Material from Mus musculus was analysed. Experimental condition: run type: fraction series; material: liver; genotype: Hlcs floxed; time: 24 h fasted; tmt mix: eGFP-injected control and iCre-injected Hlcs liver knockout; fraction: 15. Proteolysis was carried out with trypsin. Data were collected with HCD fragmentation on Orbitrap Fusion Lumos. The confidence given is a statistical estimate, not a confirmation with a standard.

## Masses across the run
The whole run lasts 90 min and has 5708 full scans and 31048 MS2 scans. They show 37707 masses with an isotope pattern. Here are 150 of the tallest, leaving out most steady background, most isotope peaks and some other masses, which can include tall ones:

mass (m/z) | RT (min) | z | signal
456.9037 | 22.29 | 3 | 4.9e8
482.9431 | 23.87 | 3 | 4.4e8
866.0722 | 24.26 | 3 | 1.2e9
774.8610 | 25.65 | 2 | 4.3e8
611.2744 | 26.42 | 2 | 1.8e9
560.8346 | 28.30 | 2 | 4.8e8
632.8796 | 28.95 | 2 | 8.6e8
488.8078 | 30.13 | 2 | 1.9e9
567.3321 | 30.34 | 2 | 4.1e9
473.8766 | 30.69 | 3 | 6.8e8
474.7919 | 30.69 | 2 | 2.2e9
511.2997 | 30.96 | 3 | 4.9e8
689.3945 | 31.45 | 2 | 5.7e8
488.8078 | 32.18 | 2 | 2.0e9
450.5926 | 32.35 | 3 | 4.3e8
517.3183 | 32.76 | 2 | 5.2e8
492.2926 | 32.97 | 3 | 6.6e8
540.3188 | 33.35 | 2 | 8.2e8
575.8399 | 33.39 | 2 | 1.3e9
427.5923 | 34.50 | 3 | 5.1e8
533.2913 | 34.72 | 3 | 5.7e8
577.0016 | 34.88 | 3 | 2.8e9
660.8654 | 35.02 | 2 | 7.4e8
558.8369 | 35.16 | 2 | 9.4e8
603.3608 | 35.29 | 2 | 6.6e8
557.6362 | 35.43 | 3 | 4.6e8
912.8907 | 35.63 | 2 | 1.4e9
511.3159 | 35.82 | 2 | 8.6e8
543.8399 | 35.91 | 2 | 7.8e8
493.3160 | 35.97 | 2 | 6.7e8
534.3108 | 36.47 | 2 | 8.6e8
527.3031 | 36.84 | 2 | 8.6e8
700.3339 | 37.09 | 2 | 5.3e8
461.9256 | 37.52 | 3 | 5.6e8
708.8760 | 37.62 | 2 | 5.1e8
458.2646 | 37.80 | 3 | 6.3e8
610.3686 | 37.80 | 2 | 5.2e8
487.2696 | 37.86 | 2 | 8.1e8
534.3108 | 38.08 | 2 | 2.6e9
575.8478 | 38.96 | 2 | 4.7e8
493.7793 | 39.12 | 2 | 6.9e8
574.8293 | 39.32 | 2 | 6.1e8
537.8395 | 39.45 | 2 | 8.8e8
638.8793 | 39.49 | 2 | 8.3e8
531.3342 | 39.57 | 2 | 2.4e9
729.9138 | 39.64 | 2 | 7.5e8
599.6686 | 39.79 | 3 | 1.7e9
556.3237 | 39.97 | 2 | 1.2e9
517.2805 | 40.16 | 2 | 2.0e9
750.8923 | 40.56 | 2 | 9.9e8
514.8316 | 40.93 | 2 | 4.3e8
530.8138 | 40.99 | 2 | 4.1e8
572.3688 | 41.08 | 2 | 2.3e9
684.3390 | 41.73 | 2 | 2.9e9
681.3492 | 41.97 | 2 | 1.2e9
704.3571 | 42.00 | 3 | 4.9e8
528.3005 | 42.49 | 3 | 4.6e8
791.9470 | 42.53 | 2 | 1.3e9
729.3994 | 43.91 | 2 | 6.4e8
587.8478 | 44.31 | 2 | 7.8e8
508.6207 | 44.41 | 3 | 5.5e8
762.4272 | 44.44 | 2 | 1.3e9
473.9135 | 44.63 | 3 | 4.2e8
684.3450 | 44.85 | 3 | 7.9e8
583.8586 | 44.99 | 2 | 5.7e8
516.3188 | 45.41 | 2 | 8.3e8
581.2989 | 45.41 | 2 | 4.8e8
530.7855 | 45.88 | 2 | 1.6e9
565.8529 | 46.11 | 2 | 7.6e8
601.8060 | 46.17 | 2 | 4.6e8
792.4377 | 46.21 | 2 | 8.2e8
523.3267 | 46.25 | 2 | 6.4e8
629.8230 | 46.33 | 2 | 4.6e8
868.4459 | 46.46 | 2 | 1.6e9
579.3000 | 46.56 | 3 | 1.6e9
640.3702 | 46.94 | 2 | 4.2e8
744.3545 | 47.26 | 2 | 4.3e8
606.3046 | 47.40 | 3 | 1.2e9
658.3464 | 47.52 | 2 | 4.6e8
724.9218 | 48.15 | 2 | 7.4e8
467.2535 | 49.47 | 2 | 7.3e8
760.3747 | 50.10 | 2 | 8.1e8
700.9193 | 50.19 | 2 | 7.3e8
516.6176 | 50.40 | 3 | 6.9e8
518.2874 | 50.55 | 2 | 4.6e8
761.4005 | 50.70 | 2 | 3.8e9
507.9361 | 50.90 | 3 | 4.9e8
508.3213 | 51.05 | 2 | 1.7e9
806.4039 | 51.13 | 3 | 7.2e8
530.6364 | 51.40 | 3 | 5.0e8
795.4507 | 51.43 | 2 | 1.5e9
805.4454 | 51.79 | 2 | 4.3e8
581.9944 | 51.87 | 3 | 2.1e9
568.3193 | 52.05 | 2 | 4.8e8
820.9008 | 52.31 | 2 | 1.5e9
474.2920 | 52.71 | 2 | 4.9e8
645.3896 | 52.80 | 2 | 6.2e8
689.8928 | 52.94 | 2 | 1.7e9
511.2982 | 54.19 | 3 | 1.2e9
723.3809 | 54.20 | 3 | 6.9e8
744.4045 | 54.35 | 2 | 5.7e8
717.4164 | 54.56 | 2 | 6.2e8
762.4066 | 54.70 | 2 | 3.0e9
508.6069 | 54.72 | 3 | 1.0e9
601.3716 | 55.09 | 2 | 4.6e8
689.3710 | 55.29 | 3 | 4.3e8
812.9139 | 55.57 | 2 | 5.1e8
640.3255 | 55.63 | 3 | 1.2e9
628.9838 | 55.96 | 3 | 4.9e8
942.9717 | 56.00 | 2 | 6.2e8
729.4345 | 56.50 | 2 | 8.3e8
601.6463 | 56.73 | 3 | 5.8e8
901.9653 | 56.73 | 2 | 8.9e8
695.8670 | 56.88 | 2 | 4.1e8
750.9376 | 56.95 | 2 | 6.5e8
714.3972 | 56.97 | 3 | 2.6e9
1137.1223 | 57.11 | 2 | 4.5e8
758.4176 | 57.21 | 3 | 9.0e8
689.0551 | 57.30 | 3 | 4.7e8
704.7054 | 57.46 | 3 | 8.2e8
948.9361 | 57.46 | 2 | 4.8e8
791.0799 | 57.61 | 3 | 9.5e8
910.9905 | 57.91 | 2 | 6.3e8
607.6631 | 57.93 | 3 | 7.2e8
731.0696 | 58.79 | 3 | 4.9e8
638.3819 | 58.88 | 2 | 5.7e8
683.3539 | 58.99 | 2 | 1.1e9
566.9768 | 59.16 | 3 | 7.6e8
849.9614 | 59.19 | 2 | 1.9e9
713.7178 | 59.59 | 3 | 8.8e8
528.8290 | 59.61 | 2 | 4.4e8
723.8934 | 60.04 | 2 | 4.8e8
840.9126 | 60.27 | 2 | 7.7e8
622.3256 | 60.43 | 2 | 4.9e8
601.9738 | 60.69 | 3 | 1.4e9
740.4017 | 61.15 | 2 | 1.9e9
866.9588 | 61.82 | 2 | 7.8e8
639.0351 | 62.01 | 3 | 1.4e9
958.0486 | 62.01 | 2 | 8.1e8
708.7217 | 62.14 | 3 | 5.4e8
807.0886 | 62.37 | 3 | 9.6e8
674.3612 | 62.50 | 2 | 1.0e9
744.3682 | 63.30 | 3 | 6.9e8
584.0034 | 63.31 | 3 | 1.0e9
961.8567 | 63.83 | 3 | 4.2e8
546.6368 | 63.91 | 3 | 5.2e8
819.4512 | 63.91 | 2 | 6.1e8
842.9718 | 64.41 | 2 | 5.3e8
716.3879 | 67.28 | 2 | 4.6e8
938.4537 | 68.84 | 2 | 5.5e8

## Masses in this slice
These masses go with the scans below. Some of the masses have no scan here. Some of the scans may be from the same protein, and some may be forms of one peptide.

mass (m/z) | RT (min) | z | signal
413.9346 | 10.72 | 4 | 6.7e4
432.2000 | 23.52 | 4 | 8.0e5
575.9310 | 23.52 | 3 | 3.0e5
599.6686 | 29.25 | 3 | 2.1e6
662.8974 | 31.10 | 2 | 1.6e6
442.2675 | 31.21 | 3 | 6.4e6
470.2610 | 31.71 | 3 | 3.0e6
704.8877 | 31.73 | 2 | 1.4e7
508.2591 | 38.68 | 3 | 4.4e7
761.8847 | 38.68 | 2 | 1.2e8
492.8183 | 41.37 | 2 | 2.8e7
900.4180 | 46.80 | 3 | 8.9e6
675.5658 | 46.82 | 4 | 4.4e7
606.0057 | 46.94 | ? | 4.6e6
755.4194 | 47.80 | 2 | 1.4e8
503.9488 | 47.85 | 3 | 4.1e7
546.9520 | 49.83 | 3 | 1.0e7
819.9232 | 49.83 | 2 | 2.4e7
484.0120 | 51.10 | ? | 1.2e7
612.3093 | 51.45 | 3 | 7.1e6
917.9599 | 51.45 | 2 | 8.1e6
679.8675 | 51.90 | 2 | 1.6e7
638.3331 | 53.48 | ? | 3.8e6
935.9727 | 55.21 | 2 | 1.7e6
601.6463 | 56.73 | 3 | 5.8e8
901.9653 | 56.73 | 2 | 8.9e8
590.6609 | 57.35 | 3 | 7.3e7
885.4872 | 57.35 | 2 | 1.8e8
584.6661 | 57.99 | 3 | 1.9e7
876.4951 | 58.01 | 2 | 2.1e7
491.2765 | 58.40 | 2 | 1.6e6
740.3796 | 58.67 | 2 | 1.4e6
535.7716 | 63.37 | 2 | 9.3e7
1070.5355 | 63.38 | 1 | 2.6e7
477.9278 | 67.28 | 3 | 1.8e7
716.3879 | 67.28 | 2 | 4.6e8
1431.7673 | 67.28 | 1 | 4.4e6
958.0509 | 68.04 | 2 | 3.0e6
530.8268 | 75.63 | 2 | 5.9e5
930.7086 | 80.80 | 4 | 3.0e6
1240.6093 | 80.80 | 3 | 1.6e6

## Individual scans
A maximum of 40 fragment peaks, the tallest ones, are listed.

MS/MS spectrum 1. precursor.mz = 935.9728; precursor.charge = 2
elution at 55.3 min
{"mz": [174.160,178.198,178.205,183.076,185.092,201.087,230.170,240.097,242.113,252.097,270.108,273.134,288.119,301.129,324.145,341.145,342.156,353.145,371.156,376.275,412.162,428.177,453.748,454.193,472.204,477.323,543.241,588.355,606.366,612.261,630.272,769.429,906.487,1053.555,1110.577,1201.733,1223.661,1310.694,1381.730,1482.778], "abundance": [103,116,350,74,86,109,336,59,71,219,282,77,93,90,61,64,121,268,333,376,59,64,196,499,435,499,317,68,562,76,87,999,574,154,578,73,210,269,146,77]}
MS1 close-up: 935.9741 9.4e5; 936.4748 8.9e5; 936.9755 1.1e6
Fragment matches:
mz,ion
376.275,y1
477.323,y2
606.366,y3
769.429,y4
906.487,y5
1053.555,y6
1110.577,y7
1223.661,y8
1310.694,y9
1381.730,y10
1482.778,y11
201.087,b2
288.119,b3
588.355,y3-H2O
183.076,b2-H2O
270.108,b3-H2O
371.156,b4-H2O
472.204,b5-H2O
543.241,b6-H2O
630.272,b7-H2O
273.134,internal-HY-CO
301.129,internal-HY
342.156,internal-GFH
230.170,cleaved tag
Proposed peptide: [Acetyl]-ASSTTASLGFHYETK[TMT6plex]
Assignment confidence: 99%
From: Bcl-2-like protein 13 (Bcl2l13, P59017)

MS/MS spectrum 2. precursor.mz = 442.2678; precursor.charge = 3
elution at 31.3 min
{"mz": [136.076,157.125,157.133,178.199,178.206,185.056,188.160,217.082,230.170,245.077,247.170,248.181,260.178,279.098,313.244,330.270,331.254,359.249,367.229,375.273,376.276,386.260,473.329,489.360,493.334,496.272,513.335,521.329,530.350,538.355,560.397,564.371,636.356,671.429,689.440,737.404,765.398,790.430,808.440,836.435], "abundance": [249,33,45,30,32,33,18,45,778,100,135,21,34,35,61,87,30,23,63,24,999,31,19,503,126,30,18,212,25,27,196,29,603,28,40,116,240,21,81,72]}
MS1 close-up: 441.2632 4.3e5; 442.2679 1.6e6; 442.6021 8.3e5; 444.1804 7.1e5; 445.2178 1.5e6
Fragment matches:
mz,ion
376.276,y1
489.360,y2
560.397,y3
689.440,y4
521.329,b2
636.356,b3
765.398,b4
836.435,b5
359.249,y1-NH3
671.429,y4-H2O
330.270,a1
493.334,a2
737.404,a4
808.440,a5
217.082,internal-DE-CO
245.077,internal-DE
279.098,internal-YD
136.076,Y immonium
230.170,cleaved tag
Proposed peptide: K[TMT6plex]YDEAIK[TMT6plex]
Assignment confidence: 80%
From: N-alpha-acetyltransferase 15, NatA auxiliary subunit (Naa15, Q80UM3) (or a close relative), if the peptide is right

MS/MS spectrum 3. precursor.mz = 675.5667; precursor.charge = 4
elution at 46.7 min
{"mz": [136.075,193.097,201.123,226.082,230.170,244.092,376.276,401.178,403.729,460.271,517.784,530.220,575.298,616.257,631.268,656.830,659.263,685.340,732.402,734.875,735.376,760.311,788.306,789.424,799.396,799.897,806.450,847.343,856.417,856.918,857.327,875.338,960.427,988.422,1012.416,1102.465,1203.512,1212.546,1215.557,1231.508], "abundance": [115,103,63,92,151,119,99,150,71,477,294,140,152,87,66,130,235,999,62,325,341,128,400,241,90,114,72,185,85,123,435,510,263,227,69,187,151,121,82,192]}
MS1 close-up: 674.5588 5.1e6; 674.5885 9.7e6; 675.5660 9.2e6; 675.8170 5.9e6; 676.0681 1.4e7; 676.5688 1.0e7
Fragment matches:
mz,ion
376.276,y1
806.450,y5
403.729,y5 2+
460.271,y6 2+
517.784,y7 2+
575.298,y8 2+
656.830,y9 2+
685.340,y10 2+
734.875,y11 2+
799.396,y12 2+
856.417,y13 2+
401.178,b3
530.220,b4
659.263,b5
788.306,b6
875.338,b7
988.422,b8
1102.465,b9
1231.508,b10
616.257,b10 2+
732.402,y4-NH3
789.424,y5-NH3
857.327,b7-H2O
631.268,a5
760.311,a6
847.343,a7
960.427,a8
1203.512,a10
201.123,internal-SL
226.082,internal-NE-H2O
244.092,internal-NE
136.075,Y immonium
230.170,cleaved tag
735.376,y11 2+ isotope
799.897,y12 2+ isotope
856.918,y13 2+ isotope
Proposed peptide: REDEEESLNEVGYDDIGGC[Carbamidomethyl]RK[TMT6plex]
Assignment confidence: 99%
From: Transitional endoplasmic reticulum ATPase (Vcp, Q01853)

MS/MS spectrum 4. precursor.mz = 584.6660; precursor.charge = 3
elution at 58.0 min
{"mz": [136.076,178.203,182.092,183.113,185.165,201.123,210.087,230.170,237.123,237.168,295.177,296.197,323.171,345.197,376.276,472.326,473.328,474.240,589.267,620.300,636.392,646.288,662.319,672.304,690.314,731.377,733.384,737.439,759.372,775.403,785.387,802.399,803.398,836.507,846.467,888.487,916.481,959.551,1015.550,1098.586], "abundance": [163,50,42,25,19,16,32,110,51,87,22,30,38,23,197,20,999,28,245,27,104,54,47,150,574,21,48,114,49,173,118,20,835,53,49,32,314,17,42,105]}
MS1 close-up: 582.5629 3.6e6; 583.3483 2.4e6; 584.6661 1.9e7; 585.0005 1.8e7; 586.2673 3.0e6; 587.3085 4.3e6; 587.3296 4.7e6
Fragment matches:
mz,ion
376.276,y1
473.328,y2
237.168,y2 2+
636.392,y3
737.439,y4
836.507,y5
345.197,b1
474.240,b2
589.267,b3
690.314,b4
803.398,b5
916.481,b6
1015.550,b7
672.304,b4-H2O
785.387,b5-H2O
1098.586,b8-H2O
662.319,a4
775.403,a5
888.487,a6
183.113,internal-VT-H2O
201.123,internal-VT
136.076,Y immonium
230.170,cleaved tag
Proposed peptide: [TMT6plex]-DEDTIIVTYPK[TMT6plex]
Assignment confidence: 99%
From: Sulfotransferase 2A8 (Sult2a8, Q8BGL3)

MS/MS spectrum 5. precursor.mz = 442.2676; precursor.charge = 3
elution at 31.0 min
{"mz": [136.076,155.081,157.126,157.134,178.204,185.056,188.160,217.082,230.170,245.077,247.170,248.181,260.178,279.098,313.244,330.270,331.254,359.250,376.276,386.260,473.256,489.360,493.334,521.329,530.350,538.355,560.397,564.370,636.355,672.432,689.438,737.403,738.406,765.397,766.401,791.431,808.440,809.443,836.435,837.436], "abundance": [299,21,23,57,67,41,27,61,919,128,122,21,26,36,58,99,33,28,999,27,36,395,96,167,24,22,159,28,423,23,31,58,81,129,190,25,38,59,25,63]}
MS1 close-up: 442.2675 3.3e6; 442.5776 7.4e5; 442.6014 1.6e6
Fragment matches:
mz,ion
376.276,y1
489.360,y2
560.397,y3
689.438,y4
521.329,b2
636.355,b3
765.397,b4
836.435,b5
359.250,y1-NH3
330.270,a1
493.334,a2
737.403,a4
808.440,a5
217.082,internal-DE-CO
245.077,internal-DE
279.098,internal-YD
136.076,Y immonium
230.170,cleaved tag
Proposed peptide: K[TMT6plex]YDEAIK[TMT6plex]
Assignment confidence: 80%
From: N-alpha-acetyltransferase 15, NatA auxiliary subunit (Naa15, Q80UM3) (or a close relative), if the peptide is right

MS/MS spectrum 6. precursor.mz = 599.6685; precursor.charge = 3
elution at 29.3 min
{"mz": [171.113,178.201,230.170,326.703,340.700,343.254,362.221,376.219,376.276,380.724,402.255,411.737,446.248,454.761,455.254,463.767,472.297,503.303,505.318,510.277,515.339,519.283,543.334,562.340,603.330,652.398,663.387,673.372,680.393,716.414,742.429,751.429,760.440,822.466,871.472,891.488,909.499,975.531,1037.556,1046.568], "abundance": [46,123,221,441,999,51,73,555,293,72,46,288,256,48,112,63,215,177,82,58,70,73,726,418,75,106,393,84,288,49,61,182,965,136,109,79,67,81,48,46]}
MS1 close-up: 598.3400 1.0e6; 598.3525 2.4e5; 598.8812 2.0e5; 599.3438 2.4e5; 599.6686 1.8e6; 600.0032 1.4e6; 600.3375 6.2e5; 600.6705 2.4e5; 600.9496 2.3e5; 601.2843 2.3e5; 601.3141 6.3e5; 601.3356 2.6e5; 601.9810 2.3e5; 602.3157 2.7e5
Fragment matches:
mz,ion
376.276,y1
505.318,y2
562.340,y3
663.387,y4
760.440,y5
380.724,y5 2+
975.531,y7
1046.568,y8
343.254,b1
472.297,b2
543.334,b3
680.393,b4
340.700,b4 2+
751.429,b5
376.219,b5 2+
822.466,b6
411.737,b6 2+
909.499,b7
455.254,b7 2+
1037.556,b8
519.283,b8 2+
742.429,y5-H2O
871.472,y6-NH3
891.488,b7-H2O
446.248,b7-H2O 2+
510.277,b8-H2O 2+
515.339,a3
652.398,a4
230.170,cleaved tag
Proposed peptide: [TMT6plex]-IEAHAASQPTGEK[TMT6plex]
Assignment confidence: 99%
From: Zinc transporter ZIP4 (Slc39a4, Q78IQ7)

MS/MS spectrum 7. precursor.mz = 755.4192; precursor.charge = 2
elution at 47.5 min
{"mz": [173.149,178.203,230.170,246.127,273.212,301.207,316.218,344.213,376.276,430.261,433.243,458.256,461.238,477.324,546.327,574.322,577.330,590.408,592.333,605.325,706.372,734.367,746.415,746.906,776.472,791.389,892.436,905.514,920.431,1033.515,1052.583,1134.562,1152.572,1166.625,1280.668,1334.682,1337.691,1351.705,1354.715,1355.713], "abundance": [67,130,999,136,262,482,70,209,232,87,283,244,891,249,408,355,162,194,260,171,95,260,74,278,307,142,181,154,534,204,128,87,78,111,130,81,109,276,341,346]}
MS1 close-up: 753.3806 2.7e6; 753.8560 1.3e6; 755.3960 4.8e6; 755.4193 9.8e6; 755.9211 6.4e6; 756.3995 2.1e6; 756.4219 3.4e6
Fragment matches:
mz,ion
376.276,y1
477.324,y2
590.408,y3
776.472,y5
905.514,y6
1052.583,y7
1166.625,y8
344.213,b1
458.256,b2
605.325,b3
734.367,b4
791.389,b5
920.431,b6
1033.515,b7
1134.562,b8
316.218,a1
430.261,a2
577.330,a3
706.372,a4
892.436,a6
746.415,parent-H2O 2+
746.906,parent-NH3 2+
230.170,cleaved tag
Proposed peptide: [TMT6plex]-NNFEGEITK[TMT6plex]
Assignment confidence: 99%
From: Protein disulfide-isomerase (P4hb, P09103)

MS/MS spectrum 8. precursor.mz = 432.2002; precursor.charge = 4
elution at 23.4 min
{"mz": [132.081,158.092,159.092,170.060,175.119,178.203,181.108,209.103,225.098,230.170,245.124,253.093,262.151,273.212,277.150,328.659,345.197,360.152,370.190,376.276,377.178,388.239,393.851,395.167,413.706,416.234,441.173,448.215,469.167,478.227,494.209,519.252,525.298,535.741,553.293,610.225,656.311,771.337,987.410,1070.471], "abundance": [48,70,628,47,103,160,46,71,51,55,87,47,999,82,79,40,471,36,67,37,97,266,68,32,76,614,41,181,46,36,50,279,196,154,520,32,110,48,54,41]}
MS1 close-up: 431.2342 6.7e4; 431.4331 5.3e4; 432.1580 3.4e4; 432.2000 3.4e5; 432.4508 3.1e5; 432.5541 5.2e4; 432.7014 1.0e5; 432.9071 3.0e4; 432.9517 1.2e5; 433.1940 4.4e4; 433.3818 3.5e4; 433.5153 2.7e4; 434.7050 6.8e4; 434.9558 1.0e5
Fragment matches:
mz,ion
175.119,y1
262.151,y2
377.178,y3
448.215,y4
519.252,y5
656.311,y6
328.659,y6 2+
771.337,y7
987.410,y9
494.209,y9 2+
345.197,b1
416.234,b2
553.293,b3
277.150,b3 2+
370.190,b4 2+
413.706,b5 2+
478.227,b6 2+
1070.471,b7
535.741,b7 2+
158.092,y1-NH3
245.124,y2-NH3
360.152,y3-NH3
388.239,a2
525.298,a3
181.108,internal-AH-CO
209.103,internal-AH
225.098,internal-DH-CO
253.093,internal-DH
395.167,internal-DHAA
469.167,internal-SEDH
159.092,W immonium
230.170,cleaved tag
Proposed peptide: [TMT6plex]-DAHWSEDHAADSR
Assignment confidence: 99%
From: ADP-ribose pyrophosphatase, mitochondrial (Nudt9, Q8BVU5)

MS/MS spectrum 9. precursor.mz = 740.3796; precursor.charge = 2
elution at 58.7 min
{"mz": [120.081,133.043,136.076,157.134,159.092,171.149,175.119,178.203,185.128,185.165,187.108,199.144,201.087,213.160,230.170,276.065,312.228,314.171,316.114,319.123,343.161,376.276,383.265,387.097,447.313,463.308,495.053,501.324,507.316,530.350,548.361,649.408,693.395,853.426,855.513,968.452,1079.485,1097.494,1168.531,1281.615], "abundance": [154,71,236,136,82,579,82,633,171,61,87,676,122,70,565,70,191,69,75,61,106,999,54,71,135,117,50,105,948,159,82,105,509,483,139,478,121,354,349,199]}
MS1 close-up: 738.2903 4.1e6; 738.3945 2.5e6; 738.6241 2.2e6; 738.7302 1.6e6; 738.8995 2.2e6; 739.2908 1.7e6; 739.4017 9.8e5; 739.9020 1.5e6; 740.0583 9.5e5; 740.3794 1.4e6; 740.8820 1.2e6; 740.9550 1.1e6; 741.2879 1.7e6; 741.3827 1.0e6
Fragment matches:
mz,ion
376.276,y1
507.316,y2
693.395,y3
853.426,y4
968.452,y5
1097.494,y6
1168.531,y7
1281.615,y8
199.144,b2
312.228,b3
383.265,b4
1079.485,y6-H2O
171.149,a2
157.134,internal-LA-CO
185.128,internal-LA
185.165,internal-VL-CO
201.087,internal-AE
213.160,internal-VL
276.065,internal-DC[Carbamidomethyl]
314.171,internal-LAE
316.114,internal-AED
133.043,C(cam) immonium
159.092,W immonium
230.170,cleaved tag
Proposed peptide: VVLAEDC[Carbamidomethyl]WMK[TMT6plex]
Assignment confidence: 99%
From: Guanidino acid hydrolase, mitochondrial (Agmat, A2AS89)

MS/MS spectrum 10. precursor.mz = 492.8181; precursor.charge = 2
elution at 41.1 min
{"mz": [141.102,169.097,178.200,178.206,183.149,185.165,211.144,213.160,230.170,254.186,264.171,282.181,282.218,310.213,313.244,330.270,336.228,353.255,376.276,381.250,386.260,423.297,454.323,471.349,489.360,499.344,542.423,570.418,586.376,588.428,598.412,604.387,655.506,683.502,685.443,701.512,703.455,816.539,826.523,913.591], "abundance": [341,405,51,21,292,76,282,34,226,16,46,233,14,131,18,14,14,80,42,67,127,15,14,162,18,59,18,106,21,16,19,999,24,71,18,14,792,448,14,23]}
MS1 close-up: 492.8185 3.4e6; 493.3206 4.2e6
Fragment matches:
mz,ion
604.387,y3
703.455,y4
816.539,y5
913.591,y6
169.097,b2
282.181,b3
381.250,b4
586.376,y3-H2O
685.443,y4-H2O
264.171,b3-H2O
141.102,a2
254.186,a3
353.255,a4
183.149,internal-PL-CO
185.165,internal-LV-CO
211.144,internal-PL
213.160,internal-LV
310.213,internal-PLV
423.297,internal-PLVL
471.349,internal-LK[TMT6plex]
570.418,internal-VLK[TMT6plex]
683.502,internal-LVLK[TMT6plex]
230.170,cleaved tag
Proposed peptide: APLVLK[TMT6plex]D
Assignment confidence: 95%
From: Parkinson disease protein 7 homolog (Park7, Q99LX0)

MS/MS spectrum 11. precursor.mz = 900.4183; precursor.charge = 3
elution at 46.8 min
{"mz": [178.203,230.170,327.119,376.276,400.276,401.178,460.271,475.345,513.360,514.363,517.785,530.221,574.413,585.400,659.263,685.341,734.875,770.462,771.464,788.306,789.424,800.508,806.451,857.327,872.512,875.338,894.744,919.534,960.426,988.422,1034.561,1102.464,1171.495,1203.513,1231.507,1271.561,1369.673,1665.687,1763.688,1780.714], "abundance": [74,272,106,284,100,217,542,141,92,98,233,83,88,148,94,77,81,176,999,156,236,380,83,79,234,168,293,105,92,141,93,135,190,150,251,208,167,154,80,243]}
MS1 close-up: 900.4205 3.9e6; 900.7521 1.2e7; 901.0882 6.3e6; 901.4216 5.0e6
Same neutral mass as scan 3, at another charge and at about the same time. Shared peaks include scan 3's b9, b10, y1, y5, y6 2+, y7 2+, y10 2+ and y11 2+.
Fragment matches:
mz,ion
376.276,y1
806.451,y5
919.534,y6
460.271,y6 2+
1034.561,y7
517.785,y7 2+
1369.673,y10
685.341,y10 2+
734.875,y11 2+
401.178,b3
530.221,b4
659.263,b5
788.306,b6
875.338,b7
988.422,b8
1102.464,b9
1231.507,b10
1665.687,b14
1780.714,b15
514.363,y2-H2O
789.424,y5-NH3
857.327,b7-H2O
1763.688,b15-NH3
960.426,a8
1203.513,a10
894.744,parent-NH3 3+
230.170,cleaved tag
Proposed peptide: REDEEESLNEVGYDDIGGC[Carbamidomethyl]RK[TMT6plex]
Assignment confidence: 99%
From: Transitional endoplasmic reticulum ATPase (Vcp, Q01853)

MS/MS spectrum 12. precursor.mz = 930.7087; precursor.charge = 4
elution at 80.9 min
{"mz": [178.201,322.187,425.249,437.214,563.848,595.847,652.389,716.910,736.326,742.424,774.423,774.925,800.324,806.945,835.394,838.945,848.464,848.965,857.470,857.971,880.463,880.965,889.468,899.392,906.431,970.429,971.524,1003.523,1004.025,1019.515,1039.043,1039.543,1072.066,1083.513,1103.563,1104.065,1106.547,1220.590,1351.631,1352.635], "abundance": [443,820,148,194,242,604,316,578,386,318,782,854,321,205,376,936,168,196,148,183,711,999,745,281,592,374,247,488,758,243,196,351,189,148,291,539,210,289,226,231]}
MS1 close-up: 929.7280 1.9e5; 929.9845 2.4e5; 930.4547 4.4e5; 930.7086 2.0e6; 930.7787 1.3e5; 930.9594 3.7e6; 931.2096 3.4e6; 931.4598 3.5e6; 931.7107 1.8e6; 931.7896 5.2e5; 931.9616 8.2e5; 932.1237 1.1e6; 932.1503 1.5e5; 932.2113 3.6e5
Fragment matches:
mz,ion
322.187,y2
437.214,y3
800.324,y6
899.392,y7
970.429,y8
1083.513,y9
425.249,b3 2+
595.847,b6 2+
652.389,b7 2+
716.910,b8 2+
774.423,b9 2+
838.945,b10 2+
889.468,b11 2+
1003.523,b13 2+
1039.043,b14 2+
1103.563,b15 2+
736.326,y6-CH4SO
835.394,y7-CH4SO
906.431,y8-CH4SO
1019.515,y9-CH4SO
1106.547,y10-CH4SO
1220.590,y11-CH4SO
1351.631,y12-CH4SO
880.463,b11-H2O 2+
774.925,b9 2+ isotope
880.965,b11-H2O 2+ isotope
1004.025,b13 2+ isotope
1039.543,b14 2+ isotope
1104.065,b15 2+ isotope
1352.635,y12-CH4SO isotope
Proposed peptide: [TMT6plex]-K[TMT6plex]M[Oxidation]DLIDLEDETIDAEVMNSLAVTM[Oxidation]DDFR
Assignment confidence: 99%
From: Transitional endoplasmic reticulum ATPase (Vcp, Q01853)

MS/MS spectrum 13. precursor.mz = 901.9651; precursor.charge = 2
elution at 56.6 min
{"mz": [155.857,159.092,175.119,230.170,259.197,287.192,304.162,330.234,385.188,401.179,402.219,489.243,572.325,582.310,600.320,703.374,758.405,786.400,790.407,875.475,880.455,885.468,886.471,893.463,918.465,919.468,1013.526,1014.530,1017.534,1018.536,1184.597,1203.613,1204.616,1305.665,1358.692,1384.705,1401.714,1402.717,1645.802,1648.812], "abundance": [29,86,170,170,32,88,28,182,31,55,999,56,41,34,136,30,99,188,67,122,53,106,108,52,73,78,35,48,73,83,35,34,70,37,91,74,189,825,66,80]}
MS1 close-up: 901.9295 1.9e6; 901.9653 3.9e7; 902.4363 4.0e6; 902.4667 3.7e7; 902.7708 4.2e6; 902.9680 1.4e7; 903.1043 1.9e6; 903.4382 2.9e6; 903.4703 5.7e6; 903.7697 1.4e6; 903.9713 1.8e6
Fragment matches:
mz,ion
175.119,y1
304.162,y2
489.243,y4
703.374,y6
790.407,y7
918.465,y8
1017.534,y9
1203.613,y10
1401.714,y12
287.192,b1
402.219,b2
600.320,b4
786.400,b5
885.468,b6
1013.526,b7
401.179,y3-NH3
582.310,b4-H2O
259.197,a1
572.325,a4
758.405,a5
385.188,internal-PTW
159.092,W immonium
230.170,cleaved tag
886.471,b6 isotope
919.468,y8 isotope
1018.536,y9 isotope
Proposed peptide: [TMT6plex]-GDPTWVQSTIANER
Assignment confidence: 99%
From: Sulfotransferase 2A8 (Sult2a8, Q8BGL3)

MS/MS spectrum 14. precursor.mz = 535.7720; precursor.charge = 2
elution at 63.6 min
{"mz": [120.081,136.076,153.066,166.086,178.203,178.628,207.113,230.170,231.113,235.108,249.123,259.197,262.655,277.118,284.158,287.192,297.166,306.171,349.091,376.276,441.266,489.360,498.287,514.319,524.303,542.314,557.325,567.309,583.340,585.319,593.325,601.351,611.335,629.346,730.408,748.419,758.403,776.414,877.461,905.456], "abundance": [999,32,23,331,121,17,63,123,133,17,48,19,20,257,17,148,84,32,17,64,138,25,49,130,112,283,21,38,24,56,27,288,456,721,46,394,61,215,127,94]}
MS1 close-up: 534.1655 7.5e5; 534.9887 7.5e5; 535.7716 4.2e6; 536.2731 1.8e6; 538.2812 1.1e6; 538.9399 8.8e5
Fragment matches:
mz,ion
166.086,y1
287.192,b1
441.266,b3
542.314,b4
629.346,b5
776.414,b6
905.456,b7
277.118,y2-H2O
524.303,b4-H2O
611.335,b5-H2O
758.403,b6-H2O
259.197,a1
514.319,a4
601.351,a5
748.419,a6
877.461,a7
207.113,internal-SF-CO
235.108,internal-SF
120.081,F immonium
230.170,cleaved tag
Proposed peptide: [TMT6plex]-GPGTSFEF
Assignment confidence: 99%
From: Parkinson disease protein 7 homolog (Park7, Q99LX0)

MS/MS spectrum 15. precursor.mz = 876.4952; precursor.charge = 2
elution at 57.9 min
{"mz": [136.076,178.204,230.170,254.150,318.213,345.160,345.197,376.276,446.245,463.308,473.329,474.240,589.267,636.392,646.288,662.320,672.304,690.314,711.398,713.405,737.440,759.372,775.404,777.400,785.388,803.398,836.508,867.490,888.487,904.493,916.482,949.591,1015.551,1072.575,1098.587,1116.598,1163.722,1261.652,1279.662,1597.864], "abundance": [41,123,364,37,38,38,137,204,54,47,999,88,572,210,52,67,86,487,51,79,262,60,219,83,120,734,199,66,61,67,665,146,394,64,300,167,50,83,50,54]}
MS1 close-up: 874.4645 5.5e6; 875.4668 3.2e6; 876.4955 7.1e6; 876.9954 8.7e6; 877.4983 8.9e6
The same neutral mass as scan 4, in a different charge state and at about the same time. Shared peaks include scan 4's b5, b6, b7, y1, y2, y3, y4 and y5.
Fragment matches:
mz,ion
376.276,y1
473.329,y2
636.392,y3
737.440,y4
836.508,y5
949.591,y6
1163.722,y8
345.197,b1
474.240,b2
589.267,b3
690.314,b4
803.398,b5
916.482,b6
1015.551,b7
1116.598,b8
1279.662,b9
672.304,b4-H2O
785.388,b5-H2O
1098.587,b8-H2O
1261.652,b9-H2O
446.245,a2
662.320,a4
775.404,a5
888.487,a6
867.490,parent-H2O 2+
136.076,Y immonium
230.170,cleaved tag
Proposed peptide: [TMT6plex]-DEDTIIVTYPK[TMT6plex]
Assignment confidence: 99%
From: Sulfotransferase 2A8 (Sult2a8, Q8BGL3)

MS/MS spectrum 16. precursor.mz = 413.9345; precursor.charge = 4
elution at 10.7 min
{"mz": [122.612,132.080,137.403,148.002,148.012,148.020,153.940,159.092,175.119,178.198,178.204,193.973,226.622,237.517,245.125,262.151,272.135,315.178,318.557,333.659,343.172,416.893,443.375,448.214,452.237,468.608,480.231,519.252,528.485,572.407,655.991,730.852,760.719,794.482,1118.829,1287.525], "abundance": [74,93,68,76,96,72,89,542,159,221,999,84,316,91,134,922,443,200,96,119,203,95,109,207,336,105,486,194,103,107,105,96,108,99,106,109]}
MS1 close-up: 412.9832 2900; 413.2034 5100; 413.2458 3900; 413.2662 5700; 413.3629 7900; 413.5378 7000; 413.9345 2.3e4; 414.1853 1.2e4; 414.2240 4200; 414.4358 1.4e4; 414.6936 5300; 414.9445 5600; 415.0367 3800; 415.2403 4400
Relative to scan 8, the neutral mass is about 73.06 Da lighter. Shared peaks include that scan's y1, y2, y4 and y5. Moved by the same mass, divided by the ion's charge: that scan's b1 to 272.135 (b2 here), b2 to 343.172 (b3 here), b3 to 480.231 (b4 here), b4 2+ to 333.659 (b5 2+ here).
Fragment matches:
mz,ion
175.119,y1
262.151,y2
448.214,y4
519.252,y5
272.135,b2
343.172,b3
480.231,b4
333.659,b5 2+
245.125,y2-NH3
315.178,a3
452.237,a4
159.092,W immonium
Proposed peptide: RDAHWSEDHAADSR
Assignment confidence: 99%
From: ADP-ribose pyrophosphatase, mitochondrial (Nudt9, Q8BVU5)

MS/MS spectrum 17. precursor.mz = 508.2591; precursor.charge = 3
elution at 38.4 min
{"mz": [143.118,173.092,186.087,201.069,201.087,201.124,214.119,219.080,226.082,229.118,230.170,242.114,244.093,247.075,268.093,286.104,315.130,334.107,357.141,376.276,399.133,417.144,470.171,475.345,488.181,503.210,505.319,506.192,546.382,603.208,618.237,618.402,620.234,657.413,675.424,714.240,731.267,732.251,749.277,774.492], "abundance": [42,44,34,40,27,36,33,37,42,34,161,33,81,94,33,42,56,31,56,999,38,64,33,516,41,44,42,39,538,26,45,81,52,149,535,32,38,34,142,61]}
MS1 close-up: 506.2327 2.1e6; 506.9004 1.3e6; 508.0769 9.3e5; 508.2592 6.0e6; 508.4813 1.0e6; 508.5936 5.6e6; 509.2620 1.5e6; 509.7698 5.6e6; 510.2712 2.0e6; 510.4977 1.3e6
Fragment matches:
mz,ion
376.276,y1
475.345,y2
546.382,y3
675.424,y4
774.492,y5
247.075,b2
334.107,b3
506.192,b5
620.234,b6
749.277,b7
657.413,y4-H2O
417.144,b4-H2O
488.181,b5-H2O
603.208,b6-NH3
731.267,b7-H2O
732.251,b7-NH3
219.080,a2
173.092,internal-TA
186.087,internal-AN
201.087,internal-EA
201.124,internal-EV-CO
226.082,internal-NE-H2O
229.118,internal-EV
244.093,internal-NE
315.130,internal-ANE
230.170,cleaved tag
Proposed peptide: MDSTANEVEAVK[TMT6plex]
Assignment confidence: 99%
From: Protein disulfide-isomerase (P4hb, P09103)

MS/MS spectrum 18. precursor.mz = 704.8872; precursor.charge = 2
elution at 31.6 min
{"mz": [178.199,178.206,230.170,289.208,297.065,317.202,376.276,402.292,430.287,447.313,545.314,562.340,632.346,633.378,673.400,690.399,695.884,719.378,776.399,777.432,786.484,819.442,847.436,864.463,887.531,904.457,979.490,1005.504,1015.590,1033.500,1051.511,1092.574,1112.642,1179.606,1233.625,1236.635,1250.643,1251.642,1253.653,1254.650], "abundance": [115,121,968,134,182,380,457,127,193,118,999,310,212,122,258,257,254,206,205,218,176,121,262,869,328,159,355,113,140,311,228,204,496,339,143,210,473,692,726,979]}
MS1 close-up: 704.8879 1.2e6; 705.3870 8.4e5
Fragment matches:
mz,ion
376.276,y1
562.340,y3
633.378,y4
690.399,y5
777.432,y6
864.463,y7
979.490,y8
1092.574,y9
317.202,b1
430.287,b2
545.314,b3
632.346,b4
719.378,b5
776.399,b6
847.436,b7
904.457,b8
1033.500,b9
289.208,a1
402.292,a2
819.442,a7
1005.504,a9
695.884,parent-H2O 2+
230.170,cleaved tag
Proposed peptide: [TMT6plex]-SLDSSGAGEK[TMT6plex]
Assignment confidence: 99%
From: Bcl-2-like protein 13 (Bcl2l13, P59017)

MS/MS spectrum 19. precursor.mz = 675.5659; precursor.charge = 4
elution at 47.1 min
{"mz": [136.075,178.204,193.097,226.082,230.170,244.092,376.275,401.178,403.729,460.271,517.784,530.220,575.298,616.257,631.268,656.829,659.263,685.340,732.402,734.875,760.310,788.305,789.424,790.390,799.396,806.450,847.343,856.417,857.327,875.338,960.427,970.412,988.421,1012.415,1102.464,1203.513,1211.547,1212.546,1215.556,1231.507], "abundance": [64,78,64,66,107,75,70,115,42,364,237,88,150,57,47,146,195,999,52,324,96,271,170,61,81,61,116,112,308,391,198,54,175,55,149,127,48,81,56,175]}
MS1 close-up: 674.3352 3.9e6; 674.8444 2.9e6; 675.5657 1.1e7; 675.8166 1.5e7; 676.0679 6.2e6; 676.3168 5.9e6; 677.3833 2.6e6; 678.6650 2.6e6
The same neutral mass as scan 11, in a different charge state and at about the same time. Shared peaks include scan 11's b9, b10, y1, y5, y6 2+, y7 2+, y10 2+ and y11 2+.
Fragment matches:
mz,ion
376.275,y1
806.450,y5
403.729,y5 2+
460.271,y6 2+
517.784,y7 2+
575.298,y8 2+
656.829,y9 2+
685.340,y10 2+
734.875,y11 2+
799.396,y12 2+
856.417,y13 2+
401.178,b3
530.220,b4
659.263,b5
788.305,b6
875.338,b7
988.421,b8
1102.464,b9
1231.507,b10
616.257,b10 2+
732.402,y4-NH3
789.424,y5-NH3
790.390,y12-H2O 2+
857.327,b7-H2O
970.412,b8-H2O
631.268,a5
760.310,a6
847.343,a7
960.427,a8
1203.513,a10
226.082,internal-NE-H2O
244.092,internal-NE
136.075,Y immonium
230.170,cleaved tag
Proposed peptide: REDEEESLNEVGYDDIGGC[Carbamidomethyl]RK[TMT6plex]
Assignment confidence: 99%
From: Transitional endoplasmic reticulum ATPase (Vcp, Q01853)

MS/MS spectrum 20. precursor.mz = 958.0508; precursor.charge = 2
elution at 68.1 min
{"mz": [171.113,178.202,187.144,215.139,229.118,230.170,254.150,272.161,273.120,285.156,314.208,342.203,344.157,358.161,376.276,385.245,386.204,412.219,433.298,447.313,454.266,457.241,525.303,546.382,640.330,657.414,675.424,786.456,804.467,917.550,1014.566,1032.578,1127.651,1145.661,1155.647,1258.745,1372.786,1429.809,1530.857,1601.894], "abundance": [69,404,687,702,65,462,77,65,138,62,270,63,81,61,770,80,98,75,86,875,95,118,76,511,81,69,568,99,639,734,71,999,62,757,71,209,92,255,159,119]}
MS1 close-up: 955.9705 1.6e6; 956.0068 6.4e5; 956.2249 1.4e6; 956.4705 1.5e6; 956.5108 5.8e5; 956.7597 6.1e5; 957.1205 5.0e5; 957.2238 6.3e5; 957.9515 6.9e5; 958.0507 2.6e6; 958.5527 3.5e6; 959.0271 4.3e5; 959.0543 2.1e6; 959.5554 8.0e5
Fragment matches:
mz,ion
376.276,y1
447.313,y2
546.382,y3
675.424,y4
804.467,y5
917.550,y6
1032.578,y7
1145.661,y8
1258.745,y9
1372.786,y10
1429.809,y11
1530.857,y12
1601.894,y13
215.139,b2
314.208,b3
385.245,b4
657.414,y4-H2O
786.456,y5-H2O
1014.566,y7-H2O
1127.651,y8-H2O
525.303,b6-H2O
640.330,b7-NH3
187.144,a2
171.113,internal-VA
229.118,internal-LD
254.150,internal-VAT-H2O
272.161,internal-VAT
273.120,internal-TGN
285.156,internal-GNL
342.203,internal-LLD
344.157,internal-ATGN
358.161,internal-DLE
386.204,internal-TGNL
230.170,cleaved tag
Proposed peptide: TLVATGNLLDLEEVAK[TMT6plex]
Assignment confidence: 99%
From: Low density lipoprotein receptor adapter protein 1 (Ldlrap1, Q8C142)

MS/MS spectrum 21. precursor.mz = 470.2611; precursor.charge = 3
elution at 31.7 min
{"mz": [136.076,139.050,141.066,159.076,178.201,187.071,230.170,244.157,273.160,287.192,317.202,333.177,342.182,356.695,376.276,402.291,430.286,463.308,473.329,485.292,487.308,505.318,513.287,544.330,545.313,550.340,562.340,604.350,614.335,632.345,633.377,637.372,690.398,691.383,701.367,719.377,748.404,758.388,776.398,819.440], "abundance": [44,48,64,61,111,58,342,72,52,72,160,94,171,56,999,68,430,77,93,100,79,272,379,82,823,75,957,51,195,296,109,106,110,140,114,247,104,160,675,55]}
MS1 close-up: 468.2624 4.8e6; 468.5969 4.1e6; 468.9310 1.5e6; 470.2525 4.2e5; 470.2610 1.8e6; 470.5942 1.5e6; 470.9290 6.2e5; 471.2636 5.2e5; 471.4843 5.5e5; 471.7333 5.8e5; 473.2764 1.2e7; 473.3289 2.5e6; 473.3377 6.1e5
Same neutral mass as scan 18, at another charge and at about the same time. Recurring here: scan 18's b3, b4, b5, b6, y1, y3, y4 and y5.
Fragment matches:
mz,ion
376.276,y1
505.318,y2
562.340,y3
633.377,y4
690.398,y5
317.202,b1
430.286,b2
545.313,b3
632.345,b4
719.377,b5
776.398,b6
487.308,y2-H2O
244.157,y2-H2O 2+
544.330,y3-H2O
273.160,y3-NH3 2+
614.335,b4-H2O
701.367,b5-H2O
758.388,b6-H2O
402.291,a2
604.350,a4
691.383,a5
748.404,a6
159.076,internal-GE-CO
187.071,internal-GE
230.170,cleaved tag
Proposed peptide: [TMT6plex]-SLDSSGAGEK[TMT6plex]
Assignment confidence: 99%
From: Bcl-2-like protein 13 (Bcl2l13, P59017)

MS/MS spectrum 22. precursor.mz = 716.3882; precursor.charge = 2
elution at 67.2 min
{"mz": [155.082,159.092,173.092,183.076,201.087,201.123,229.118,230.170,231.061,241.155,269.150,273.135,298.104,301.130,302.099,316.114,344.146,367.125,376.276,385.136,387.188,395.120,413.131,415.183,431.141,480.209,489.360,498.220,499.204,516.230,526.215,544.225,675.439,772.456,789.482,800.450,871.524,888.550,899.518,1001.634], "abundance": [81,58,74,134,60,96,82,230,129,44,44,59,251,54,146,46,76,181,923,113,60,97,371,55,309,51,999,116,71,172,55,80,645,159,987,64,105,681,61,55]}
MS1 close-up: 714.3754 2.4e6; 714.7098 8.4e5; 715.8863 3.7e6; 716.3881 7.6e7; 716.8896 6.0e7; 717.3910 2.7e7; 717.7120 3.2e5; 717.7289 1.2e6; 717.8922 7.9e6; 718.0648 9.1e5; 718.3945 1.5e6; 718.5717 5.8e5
Fragment matches:
mz,ion
376.276,y1
489.360,y2
675.439,y3
789.482,y4
888.550,y5
1001.634,y6
201.087,b2
316.114,b3
431.141,b4
544.225,b5
772.456,y4-NH3
871.524,y5-NH3
183.076,b2-H2O
298.104,b3-H2O
413.131,b4-H2O
526.215,b5-H2O
173.092,a2
516.230,a5
201.123,internal-DI-CO
229.118,internal-DI
231.061,internal-DD
273.135,internal-NW-CO
301.130,internal-NW
302.099,internal-ADD
344.146,internal-DDI
415.183,internal-ADDI
159.092,W immonium
230.170,cleaved tag
Proposed peptide: EADDIVNWLK[TMT6plex]
Assignment confidence: 99%
From: Protein disulfide-isomerase (P4hb, P09103)

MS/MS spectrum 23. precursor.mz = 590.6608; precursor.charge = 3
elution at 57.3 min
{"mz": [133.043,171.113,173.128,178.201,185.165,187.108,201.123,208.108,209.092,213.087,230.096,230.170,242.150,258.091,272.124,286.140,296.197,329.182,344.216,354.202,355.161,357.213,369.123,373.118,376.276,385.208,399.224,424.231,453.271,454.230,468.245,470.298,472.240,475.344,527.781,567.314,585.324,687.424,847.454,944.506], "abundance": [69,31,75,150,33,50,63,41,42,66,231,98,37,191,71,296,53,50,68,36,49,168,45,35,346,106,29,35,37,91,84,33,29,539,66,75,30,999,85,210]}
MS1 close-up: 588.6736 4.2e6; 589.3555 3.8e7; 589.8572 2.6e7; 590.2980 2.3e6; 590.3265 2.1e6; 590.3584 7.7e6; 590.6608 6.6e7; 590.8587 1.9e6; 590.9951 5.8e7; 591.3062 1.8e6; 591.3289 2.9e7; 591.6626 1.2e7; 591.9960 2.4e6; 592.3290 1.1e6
Fragment matches:
mz,ion
376.276,y1
475.344,y2
687.424,y4
344.216,y4 2+
847.454,y5
424.231,y5 2+
944.506,y6
171.113,b2
286.140,b3
385.208,b4
585.324,b6
527.781,y7-H2O 2+
567.314,b6-H2O
357.213,a4
173.128,internal-IS-CO
201.123,internal-IS
213.087,internal-PD
230.096,internal-PC[Carbamidomethyl]-CO
242.150,internal-IQ
258.091,internal-PC[Carbamidomethyl]
272.124,internal-GDV
329.182,internal-SIQ
373.118,internal-C[Carbamidomethyl]PD
133.043,C(cam) immonium
230.170,cleaved tag
Proposed peptide: LGDVISIQPC[Carbamidomethyl]PDVK[TMT6plex]
Assignment confidence: 95%
From: Transitional endoplasmic reticulum ATPase (Vcp, Q01853)

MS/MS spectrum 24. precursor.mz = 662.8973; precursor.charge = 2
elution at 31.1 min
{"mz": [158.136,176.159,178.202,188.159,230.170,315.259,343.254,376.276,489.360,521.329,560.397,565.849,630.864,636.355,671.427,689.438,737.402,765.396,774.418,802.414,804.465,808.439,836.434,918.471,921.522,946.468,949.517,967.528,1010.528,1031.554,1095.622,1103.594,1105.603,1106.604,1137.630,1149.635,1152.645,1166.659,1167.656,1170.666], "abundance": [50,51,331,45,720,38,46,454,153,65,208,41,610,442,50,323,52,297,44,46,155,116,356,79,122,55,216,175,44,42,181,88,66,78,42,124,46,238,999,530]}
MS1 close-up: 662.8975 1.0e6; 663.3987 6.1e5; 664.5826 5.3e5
Fragment matches:
mz,ion
376.276,y1
489.360,y2
560.397,y3
689.438,y4
804.465,y5
967.528,y6
521.329,b2
636.355,b3
765.396,b4
836.434,b5
949.517,b6
671.427,y4-H2O
737.402,a4
808.439,a5
921.522,a6
230.170,cleaved tag
Proposed peptide: K[TMT6plex]YDEAIK[TMT6plex]
Assignment confidence: 55%
Alternatives: [TMT6plex]-KYDEAIK[TMT6plex] (40%)
The fragments leave the site open.
From: N-alpha-acetyltransferase 15, NatA auxiliary subunit (Naa15, Q80UM3) (or a close relative)

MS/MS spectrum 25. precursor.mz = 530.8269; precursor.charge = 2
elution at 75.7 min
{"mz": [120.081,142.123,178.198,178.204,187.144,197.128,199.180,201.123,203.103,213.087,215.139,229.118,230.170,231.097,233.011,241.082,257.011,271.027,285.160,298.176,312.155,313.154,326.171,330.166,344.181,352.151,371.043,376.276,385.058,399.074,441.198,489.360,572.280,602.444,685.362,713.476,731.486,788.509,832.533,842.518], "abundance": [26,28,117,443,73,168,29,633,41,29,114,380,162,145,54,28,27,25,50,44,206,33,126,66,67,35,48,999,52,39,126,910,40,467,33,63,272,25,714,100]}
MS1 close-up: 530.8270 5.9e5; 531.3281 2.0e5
Fragment matches:
mz,ion
376.276,y1
489.360,y2
231.097,b2
344.181,b3
213.087,b2-H2O
326.171,b3-H2O
203.103,a2
230.170,cleaved tag
Proposed peptide: [Acetyl]-STLLDIK[TMT6plex]
Assignment confidence: 95%
From: BAI1-associated protein 3 (Baiap3, Q80TT2)

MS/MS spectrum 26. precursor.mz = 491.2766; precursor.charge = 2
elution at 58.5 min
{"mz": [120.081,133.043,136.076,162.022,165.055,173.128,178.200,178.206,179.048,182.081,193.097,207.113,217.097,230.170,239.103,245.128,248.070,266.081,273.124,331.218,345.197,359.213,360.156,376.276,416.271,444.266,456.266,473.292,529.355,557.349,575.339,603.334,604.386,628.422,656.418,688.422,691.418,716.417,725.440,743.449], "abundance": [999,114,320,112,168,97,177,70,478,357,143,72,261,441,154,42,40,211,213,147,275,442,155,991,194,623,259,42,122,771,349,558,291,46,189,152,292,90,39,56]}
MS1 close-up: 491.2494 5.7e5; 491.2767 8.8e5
Fragment matches:
mz,ion
182.081,y1
239.103,y2
345.197,b1
444.266,b2
557.349,b3
656.418,b4
743.449,b5
725.440,b5-H2O
416.271,a2
529.355,a3
628.422,a4
136.076,Y immonium
230.170,cleaved tag
Proposed peptide: [TMT6plex]-DVLVSGY
Assignment confidence: 99%
From: Sulfotransferase 2A8 (Sult2a8, Q8BGL3) (or a close relative)

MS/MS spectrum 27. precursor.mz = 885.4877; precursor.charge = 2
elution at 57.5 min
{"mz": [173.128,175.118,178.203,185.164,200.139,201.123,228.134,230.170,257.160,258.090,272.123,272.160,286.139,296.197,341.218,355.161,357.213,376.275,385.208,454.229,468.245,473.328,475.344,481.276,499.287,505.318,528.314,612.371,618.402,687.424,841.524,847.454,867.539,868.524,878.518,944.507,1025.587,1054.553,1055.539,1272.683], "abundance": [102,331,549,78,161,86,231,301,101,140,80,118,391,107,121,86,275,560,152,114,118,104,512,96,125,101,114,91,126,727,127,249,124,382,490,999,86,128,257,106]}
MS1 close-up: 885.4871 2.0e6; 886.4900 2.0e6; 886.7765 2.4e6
The same neutral mass as scan 23, at another charge and at about the same time. Recurring here: scan 23's b3, b4, y1, y2, y4, y5 and y6.
Fragment matches:
mz,ion
376.275,y1
475.344,y2
687.424,y4
847.454,y5
944.507,y6
1272.683,y9
286.139,b3
385.208,b4
1054.553,y7-H2O
1055.539,y7-NH3
357.213,a4
173.128,internal-IS-CO
201.123,internal-IS
258.090,internal-PC[Carbamidomethyl]
272.123,internal-GDV
230.170,cleaved tag
Proposed peptide: LGDVISIQPC[Carbamidomethyl]PDVK[TMT6plex]
Assignment confidence: 99%
From: Transitional endoplasmic reticulum ATPase (Vcp, Q01853)

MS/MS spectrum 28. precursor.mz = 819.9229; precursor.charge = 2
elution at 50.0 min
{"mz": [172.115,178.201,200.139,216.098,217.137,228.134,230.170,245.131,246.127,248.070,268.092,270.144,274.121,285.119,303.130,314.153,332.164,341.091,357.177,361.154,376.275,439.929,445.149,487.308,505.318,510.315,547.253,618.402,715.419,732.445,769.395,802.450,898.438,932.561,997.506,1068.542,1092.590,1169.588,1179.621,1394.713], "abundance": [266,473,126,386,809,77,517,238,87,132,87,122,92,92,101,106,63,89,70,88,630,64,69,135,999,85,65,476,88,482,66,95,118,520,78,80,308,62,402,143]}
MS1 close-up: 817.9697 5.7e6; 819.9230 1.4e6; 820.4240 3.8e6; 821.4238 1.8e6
Fragment matches:
mz,ion
376.275,y1
505.318,y2
618.402,y3
732.445,y4
932.561,y6
1092.590,y7
1179.621,y8
1394.713,y10
245.131,b2
332.164,b3
547.253,b5
487.308,y2-H2O
715.419,y4-NH3
802.450,y5-NH3
314.153,b3-H2O
217.137,a2
200.139,internal-NI-CO
216.098,internal-SQ
228.134,internal-NI
246.127,internal-C[Carbamidomethyl]L-CO
248.070,internal-SC[Carbamidomethyl]
274.121,internal-C[Carbamidomethyl]L
285.119,internal-SQS-H2O
303.130,internal-SQS
357.177,internal-NIE
361.154,internal-SC[Carbamidomethyl]L
230.170,cleaved tag
Proposed peptide: MISQSC[Carbamidomethyl]LSNIEK[TMT6plex]
Assignment confidence: 99%
From: Sulfotransferase 2A8 (Sult2a8, Q8BGL3)

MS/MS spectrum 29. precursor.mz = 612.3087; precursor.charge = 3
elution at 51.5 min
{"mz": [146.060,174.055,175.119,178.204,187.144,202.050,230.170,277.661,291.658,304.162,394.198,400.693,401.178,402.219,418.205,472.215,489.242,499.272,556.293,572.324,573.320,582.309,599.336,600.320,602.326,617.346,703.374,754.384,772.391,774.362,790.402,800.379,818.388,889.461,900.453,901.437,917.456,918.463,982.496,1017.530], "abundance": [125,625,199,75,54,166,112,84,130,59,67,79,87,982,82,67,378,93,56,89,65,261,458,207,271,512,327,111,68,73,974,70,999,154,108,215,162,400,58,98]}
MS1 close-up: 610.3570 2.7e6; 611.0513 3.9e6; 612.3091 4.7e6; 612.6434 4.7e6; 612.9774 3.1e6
Relative to scan 13, the neutral mass is about 31.99 Da heavier. Shared peaks include scan 13's b4, y1, y2, y4, y6, y7, y8 and y9. Shifted by that mass: scan 13's b5 to 818.388, b6 to 917.456.
Fragment matches:
mz,ion
175.119,y1
304.162,y2
418.205,y3
489.242,y4
602.326,y5
703.374,y6
790.402,y7
918.463,y8
1017.530,y9
402.219,b2
499.272,b3
600.320,b4
818.388,b5
917.456,b6
401.178,y3-NH3
472.215,y4-NH3
772.391,y7-H2O
900.453,y8-H2O
901.437,y8-NH3
582.309,b4-H2O
800.379,b5-H2O
572.324,a4
889.461,a6
230.170,cleaved tag
Proposed peptide: [TMT6plex]-GDPTW[Dioxidation]VQSTIANER
Assignment confidence: 90%
From: Sulfotransferase 2A8 (Sult2a8, Q8BGL3)

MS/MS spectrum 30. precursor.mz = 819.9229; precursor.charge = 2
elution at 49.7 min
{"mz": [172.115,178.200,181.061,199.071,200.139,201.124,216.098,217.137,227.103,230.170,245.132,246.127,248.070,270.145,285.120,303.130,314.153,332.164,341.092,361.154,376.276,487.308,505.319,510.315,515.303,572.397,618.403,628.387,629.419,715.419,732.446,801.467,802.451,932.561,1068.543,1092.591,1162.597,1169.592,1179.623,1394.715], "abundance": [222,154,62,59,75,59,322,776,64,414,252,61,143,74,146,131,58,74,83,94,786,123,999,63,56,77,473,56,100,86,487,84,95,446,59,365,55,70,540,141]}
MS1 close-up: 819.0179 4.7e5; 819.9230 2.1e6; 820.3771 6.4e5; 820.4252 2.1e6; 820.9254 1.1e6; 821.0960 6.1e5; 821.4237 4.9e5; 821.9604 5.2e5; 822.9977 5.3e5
The same precursor as scan 28 and at about the same time. The peaks in common include scan 28's y1, y2, y3, y4, y6, y7, y8 and y10.
Fragment matches:
mz,ion
376.276,y1
505.319,y2
618.403,y3
732.446,y4
932.561,y6
1092.591,y7
1179.623,y8
1394.715,y10
245.132,b2
332.164,b3
487.308,y2-H2O
715.419,y4-NH3
801.467,y5-H2O
802.451,y5-NH3
1162.597,y8-NH3
314.153,b3-H2O
217.137,a2
201.124,internal-IS
216.098,internal-SQ
248.070,internal-SC[Carbamidomethyl]
285.120,internal-SQS-H2O
303.130,internal-SQS
361.154,internal-SC[Carbamidomethyl]L
230.170,cleaved tag
Proposed peptide: MISQSC[Carbamidomethyl]LSNIEK[TMT6plex]
Assignment confidence: 99%
From: Sulfotransferase 2A8 (Sult2a8, Q8BGL3)

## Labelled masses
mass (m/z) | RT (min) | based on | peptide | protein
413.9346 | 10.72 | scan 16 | RDAHWSEDHAADSR | Nudt9
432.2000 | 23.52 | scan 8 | [TMT6plex]-DAHWSEDHAADSR | Nudt9
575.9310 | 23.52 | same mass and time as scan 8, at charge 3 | [TMT6plex]-DAHWSEDHAADSR | Nudt9
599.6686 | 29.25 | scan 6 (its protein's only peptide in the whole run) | [TMT6plex]-IEAHAASQPTGEK[TMT6plex] | Slc39a4 (rests on one peptide)
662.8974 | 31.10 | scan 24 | K[TMT6plex]YDEAIK[TMT6plex] (site uncertain) | Naa15 (or a close relative)
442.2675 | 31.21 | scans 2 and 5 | K[TMT6plex]YDEAIK[TMT6plex] (uncertain) | Naa15 (or a close relative), if the peptide is right
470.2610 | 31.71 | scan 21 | [TMT6plex]-SLDSSGAGEK[TMT6plex] | Bcl2l13
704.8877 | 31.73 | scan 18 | [TMT6plex]-SLDSSGAGEK[TMT6plex] | Bcl2l13
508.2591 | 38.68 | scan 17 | MDSTANEVEAVK[TMT6plex] | P4hb
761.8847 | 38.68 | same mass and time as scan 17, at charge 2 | MDSTANEVEAVK[TMT6plex] | P4hb
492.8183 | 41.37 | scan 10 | APLVLK[TMT6plex]D | Park7
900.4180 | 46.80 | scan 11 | REDEEESLNEVGYDDIGGC[Carbamidomethyl]RK[TMT6plex] | Vcp
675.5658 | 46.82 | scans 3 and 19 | REDEEESLNEVGYDDIGGC[Carbamidomethyl]RK[TMT6plex] | Vcp
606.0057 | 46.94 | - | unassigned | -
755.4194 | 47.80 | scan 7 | [TMT6plex]-NNFEGEITK[TMT6plex] | P4hb
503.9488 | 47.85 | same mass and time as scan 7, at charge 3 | [TMT6plex]-NNFEGEITK[TMT6plex] | P4hb
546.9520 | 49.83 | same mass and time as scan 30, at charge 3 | MISQSC[Carbamidomethyl]LSNIEK[TMT6plex] | Sult2a8
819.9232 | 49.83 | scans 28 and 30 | MISQSC[Carbamidomethyl]LSNIEK[TMT6plex] | Sult2a8
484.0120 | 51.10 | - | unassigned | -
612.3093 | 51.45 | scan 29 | [TMT6plex]-GDPTW[Dioxidation]VQSTIANER | Sult2a8
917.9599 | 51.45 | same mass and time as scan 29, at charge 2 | [TMT6plex]-GDPTW[Dioxidation]VQSTIANER | Sult2a8
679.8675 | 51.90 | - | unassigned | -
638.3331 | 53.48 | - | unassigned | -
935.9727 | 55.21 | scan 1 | [Acetyl]-ASSTTASLGFHYETK[TMT6plex] | Bcl2l13
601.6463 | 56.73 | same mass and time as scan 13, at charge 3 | [TMT6plex]-GDPTWVQSTIANER | Sult2a8
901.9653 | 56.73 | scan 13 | [TMT6plex]-GDPTWVQSTIANER | Sult2a8
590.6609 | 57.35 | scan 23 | LGDVISIQPC[Carbamidomethyl]PDVK[TMT6plex] | Vcp
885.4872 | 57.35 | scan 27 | LGDVISIQPC[Carbamidomethyl]PDVK[TMT6plex] | Vcp
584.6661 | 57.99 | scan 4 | [TMT6plex]-DEDTIIVTYPK[TMT6plex] | Sult2a8
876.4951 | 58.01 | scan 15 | [TMT6plex]-DEDTIIVTYPK[TMT6plex] | Sult2a8
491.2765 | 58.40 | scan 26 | [TMT6plex]-DVLVSGY | Sult2a8 (or a close relative)
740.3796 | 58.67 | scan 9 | VVLAEDC[Carbamidomethyl]WMK[TMT6plex] | Agmat
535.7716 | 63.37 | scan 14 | [TMT6plex]-GPGTSFEF | Park7
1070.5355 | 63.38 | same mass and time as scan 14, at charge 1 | [TMT6plex]-GPGTSFEF | Park7
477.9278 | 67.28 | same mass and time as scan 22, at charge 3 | EADDIVNWLK[TMT6plex] | P4hb
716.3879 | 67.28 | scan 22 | EADDIVNWLK[TMT6plex] | P4hb
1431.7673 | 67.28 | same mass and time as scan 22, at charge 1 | EADDIVNWLK[TMT6plex] | P4hb
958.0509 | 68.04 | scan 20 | TLVATGNLLDLEEVAK[TMT6plex] | Ldlrap1
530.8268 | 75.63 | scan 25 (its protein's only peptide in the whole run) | [Acetyl]-STLLDIK[TMT6plex] | Baiap3 (rests on one peptide)
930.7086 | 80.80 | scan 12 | [TMT6plex]-K[TMT6plex]M[Oxidation]DLIDLEDETIDAEVMNSLAVTM[Oxidation]DDFR | Vcp
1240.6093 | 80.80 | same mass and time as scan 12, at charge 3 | [TMT6plex]-K[TMT6plex]M[Oxidation]DLIDLEDETIDAEVMNSLAVTM[Oxidation]DDFR | Vcp

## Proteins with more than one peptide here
- Scans 1, 18 and 21: 2 peptides of Bcl-2-like protein 13 (Bcl2l13, P59017). These scans cover residues 2-16 and 285-294 of its 434 residues.
- Scans 3, 11, 12, 19, 23 and 27: 3 peptides of Transitional endoplasmic reticulum ATPase (Vcp, Q01853). These scans cover residues 96-109, 191-211 and 426-453 of its 806 residues.
- Scans 4, 13, 15, 26, 28, 29 and 30: 4 peptides of Sulfotransferase 2A8 (Sult2a8, Q8BGL3). These scans cover residues 34-44, 61-74, 125-131 and 227-238 of its 282 residues. 1 of the peptides could also come from a close relative.
- Scans 7, 17 and 22: 3 peptides of Protein disulfide-isomerase (P4hb, P09103). These scans cover residues 123-132, 216-224 and 427-438 of its 509 residues.
- Scans 8 and 16: 2 peptides of ADP-ribose pyrophosphatase, mitochondrial (Nudt9, Q8BVU5). These scans cover residues 335-348 of its 350 residues.
- Scans 10 and 14: 2 peptides of Parkinson disease protein 7 homolog (Park7, Q99LX0). These scans cover residues 157-164 and 183-189 of its 189 residues.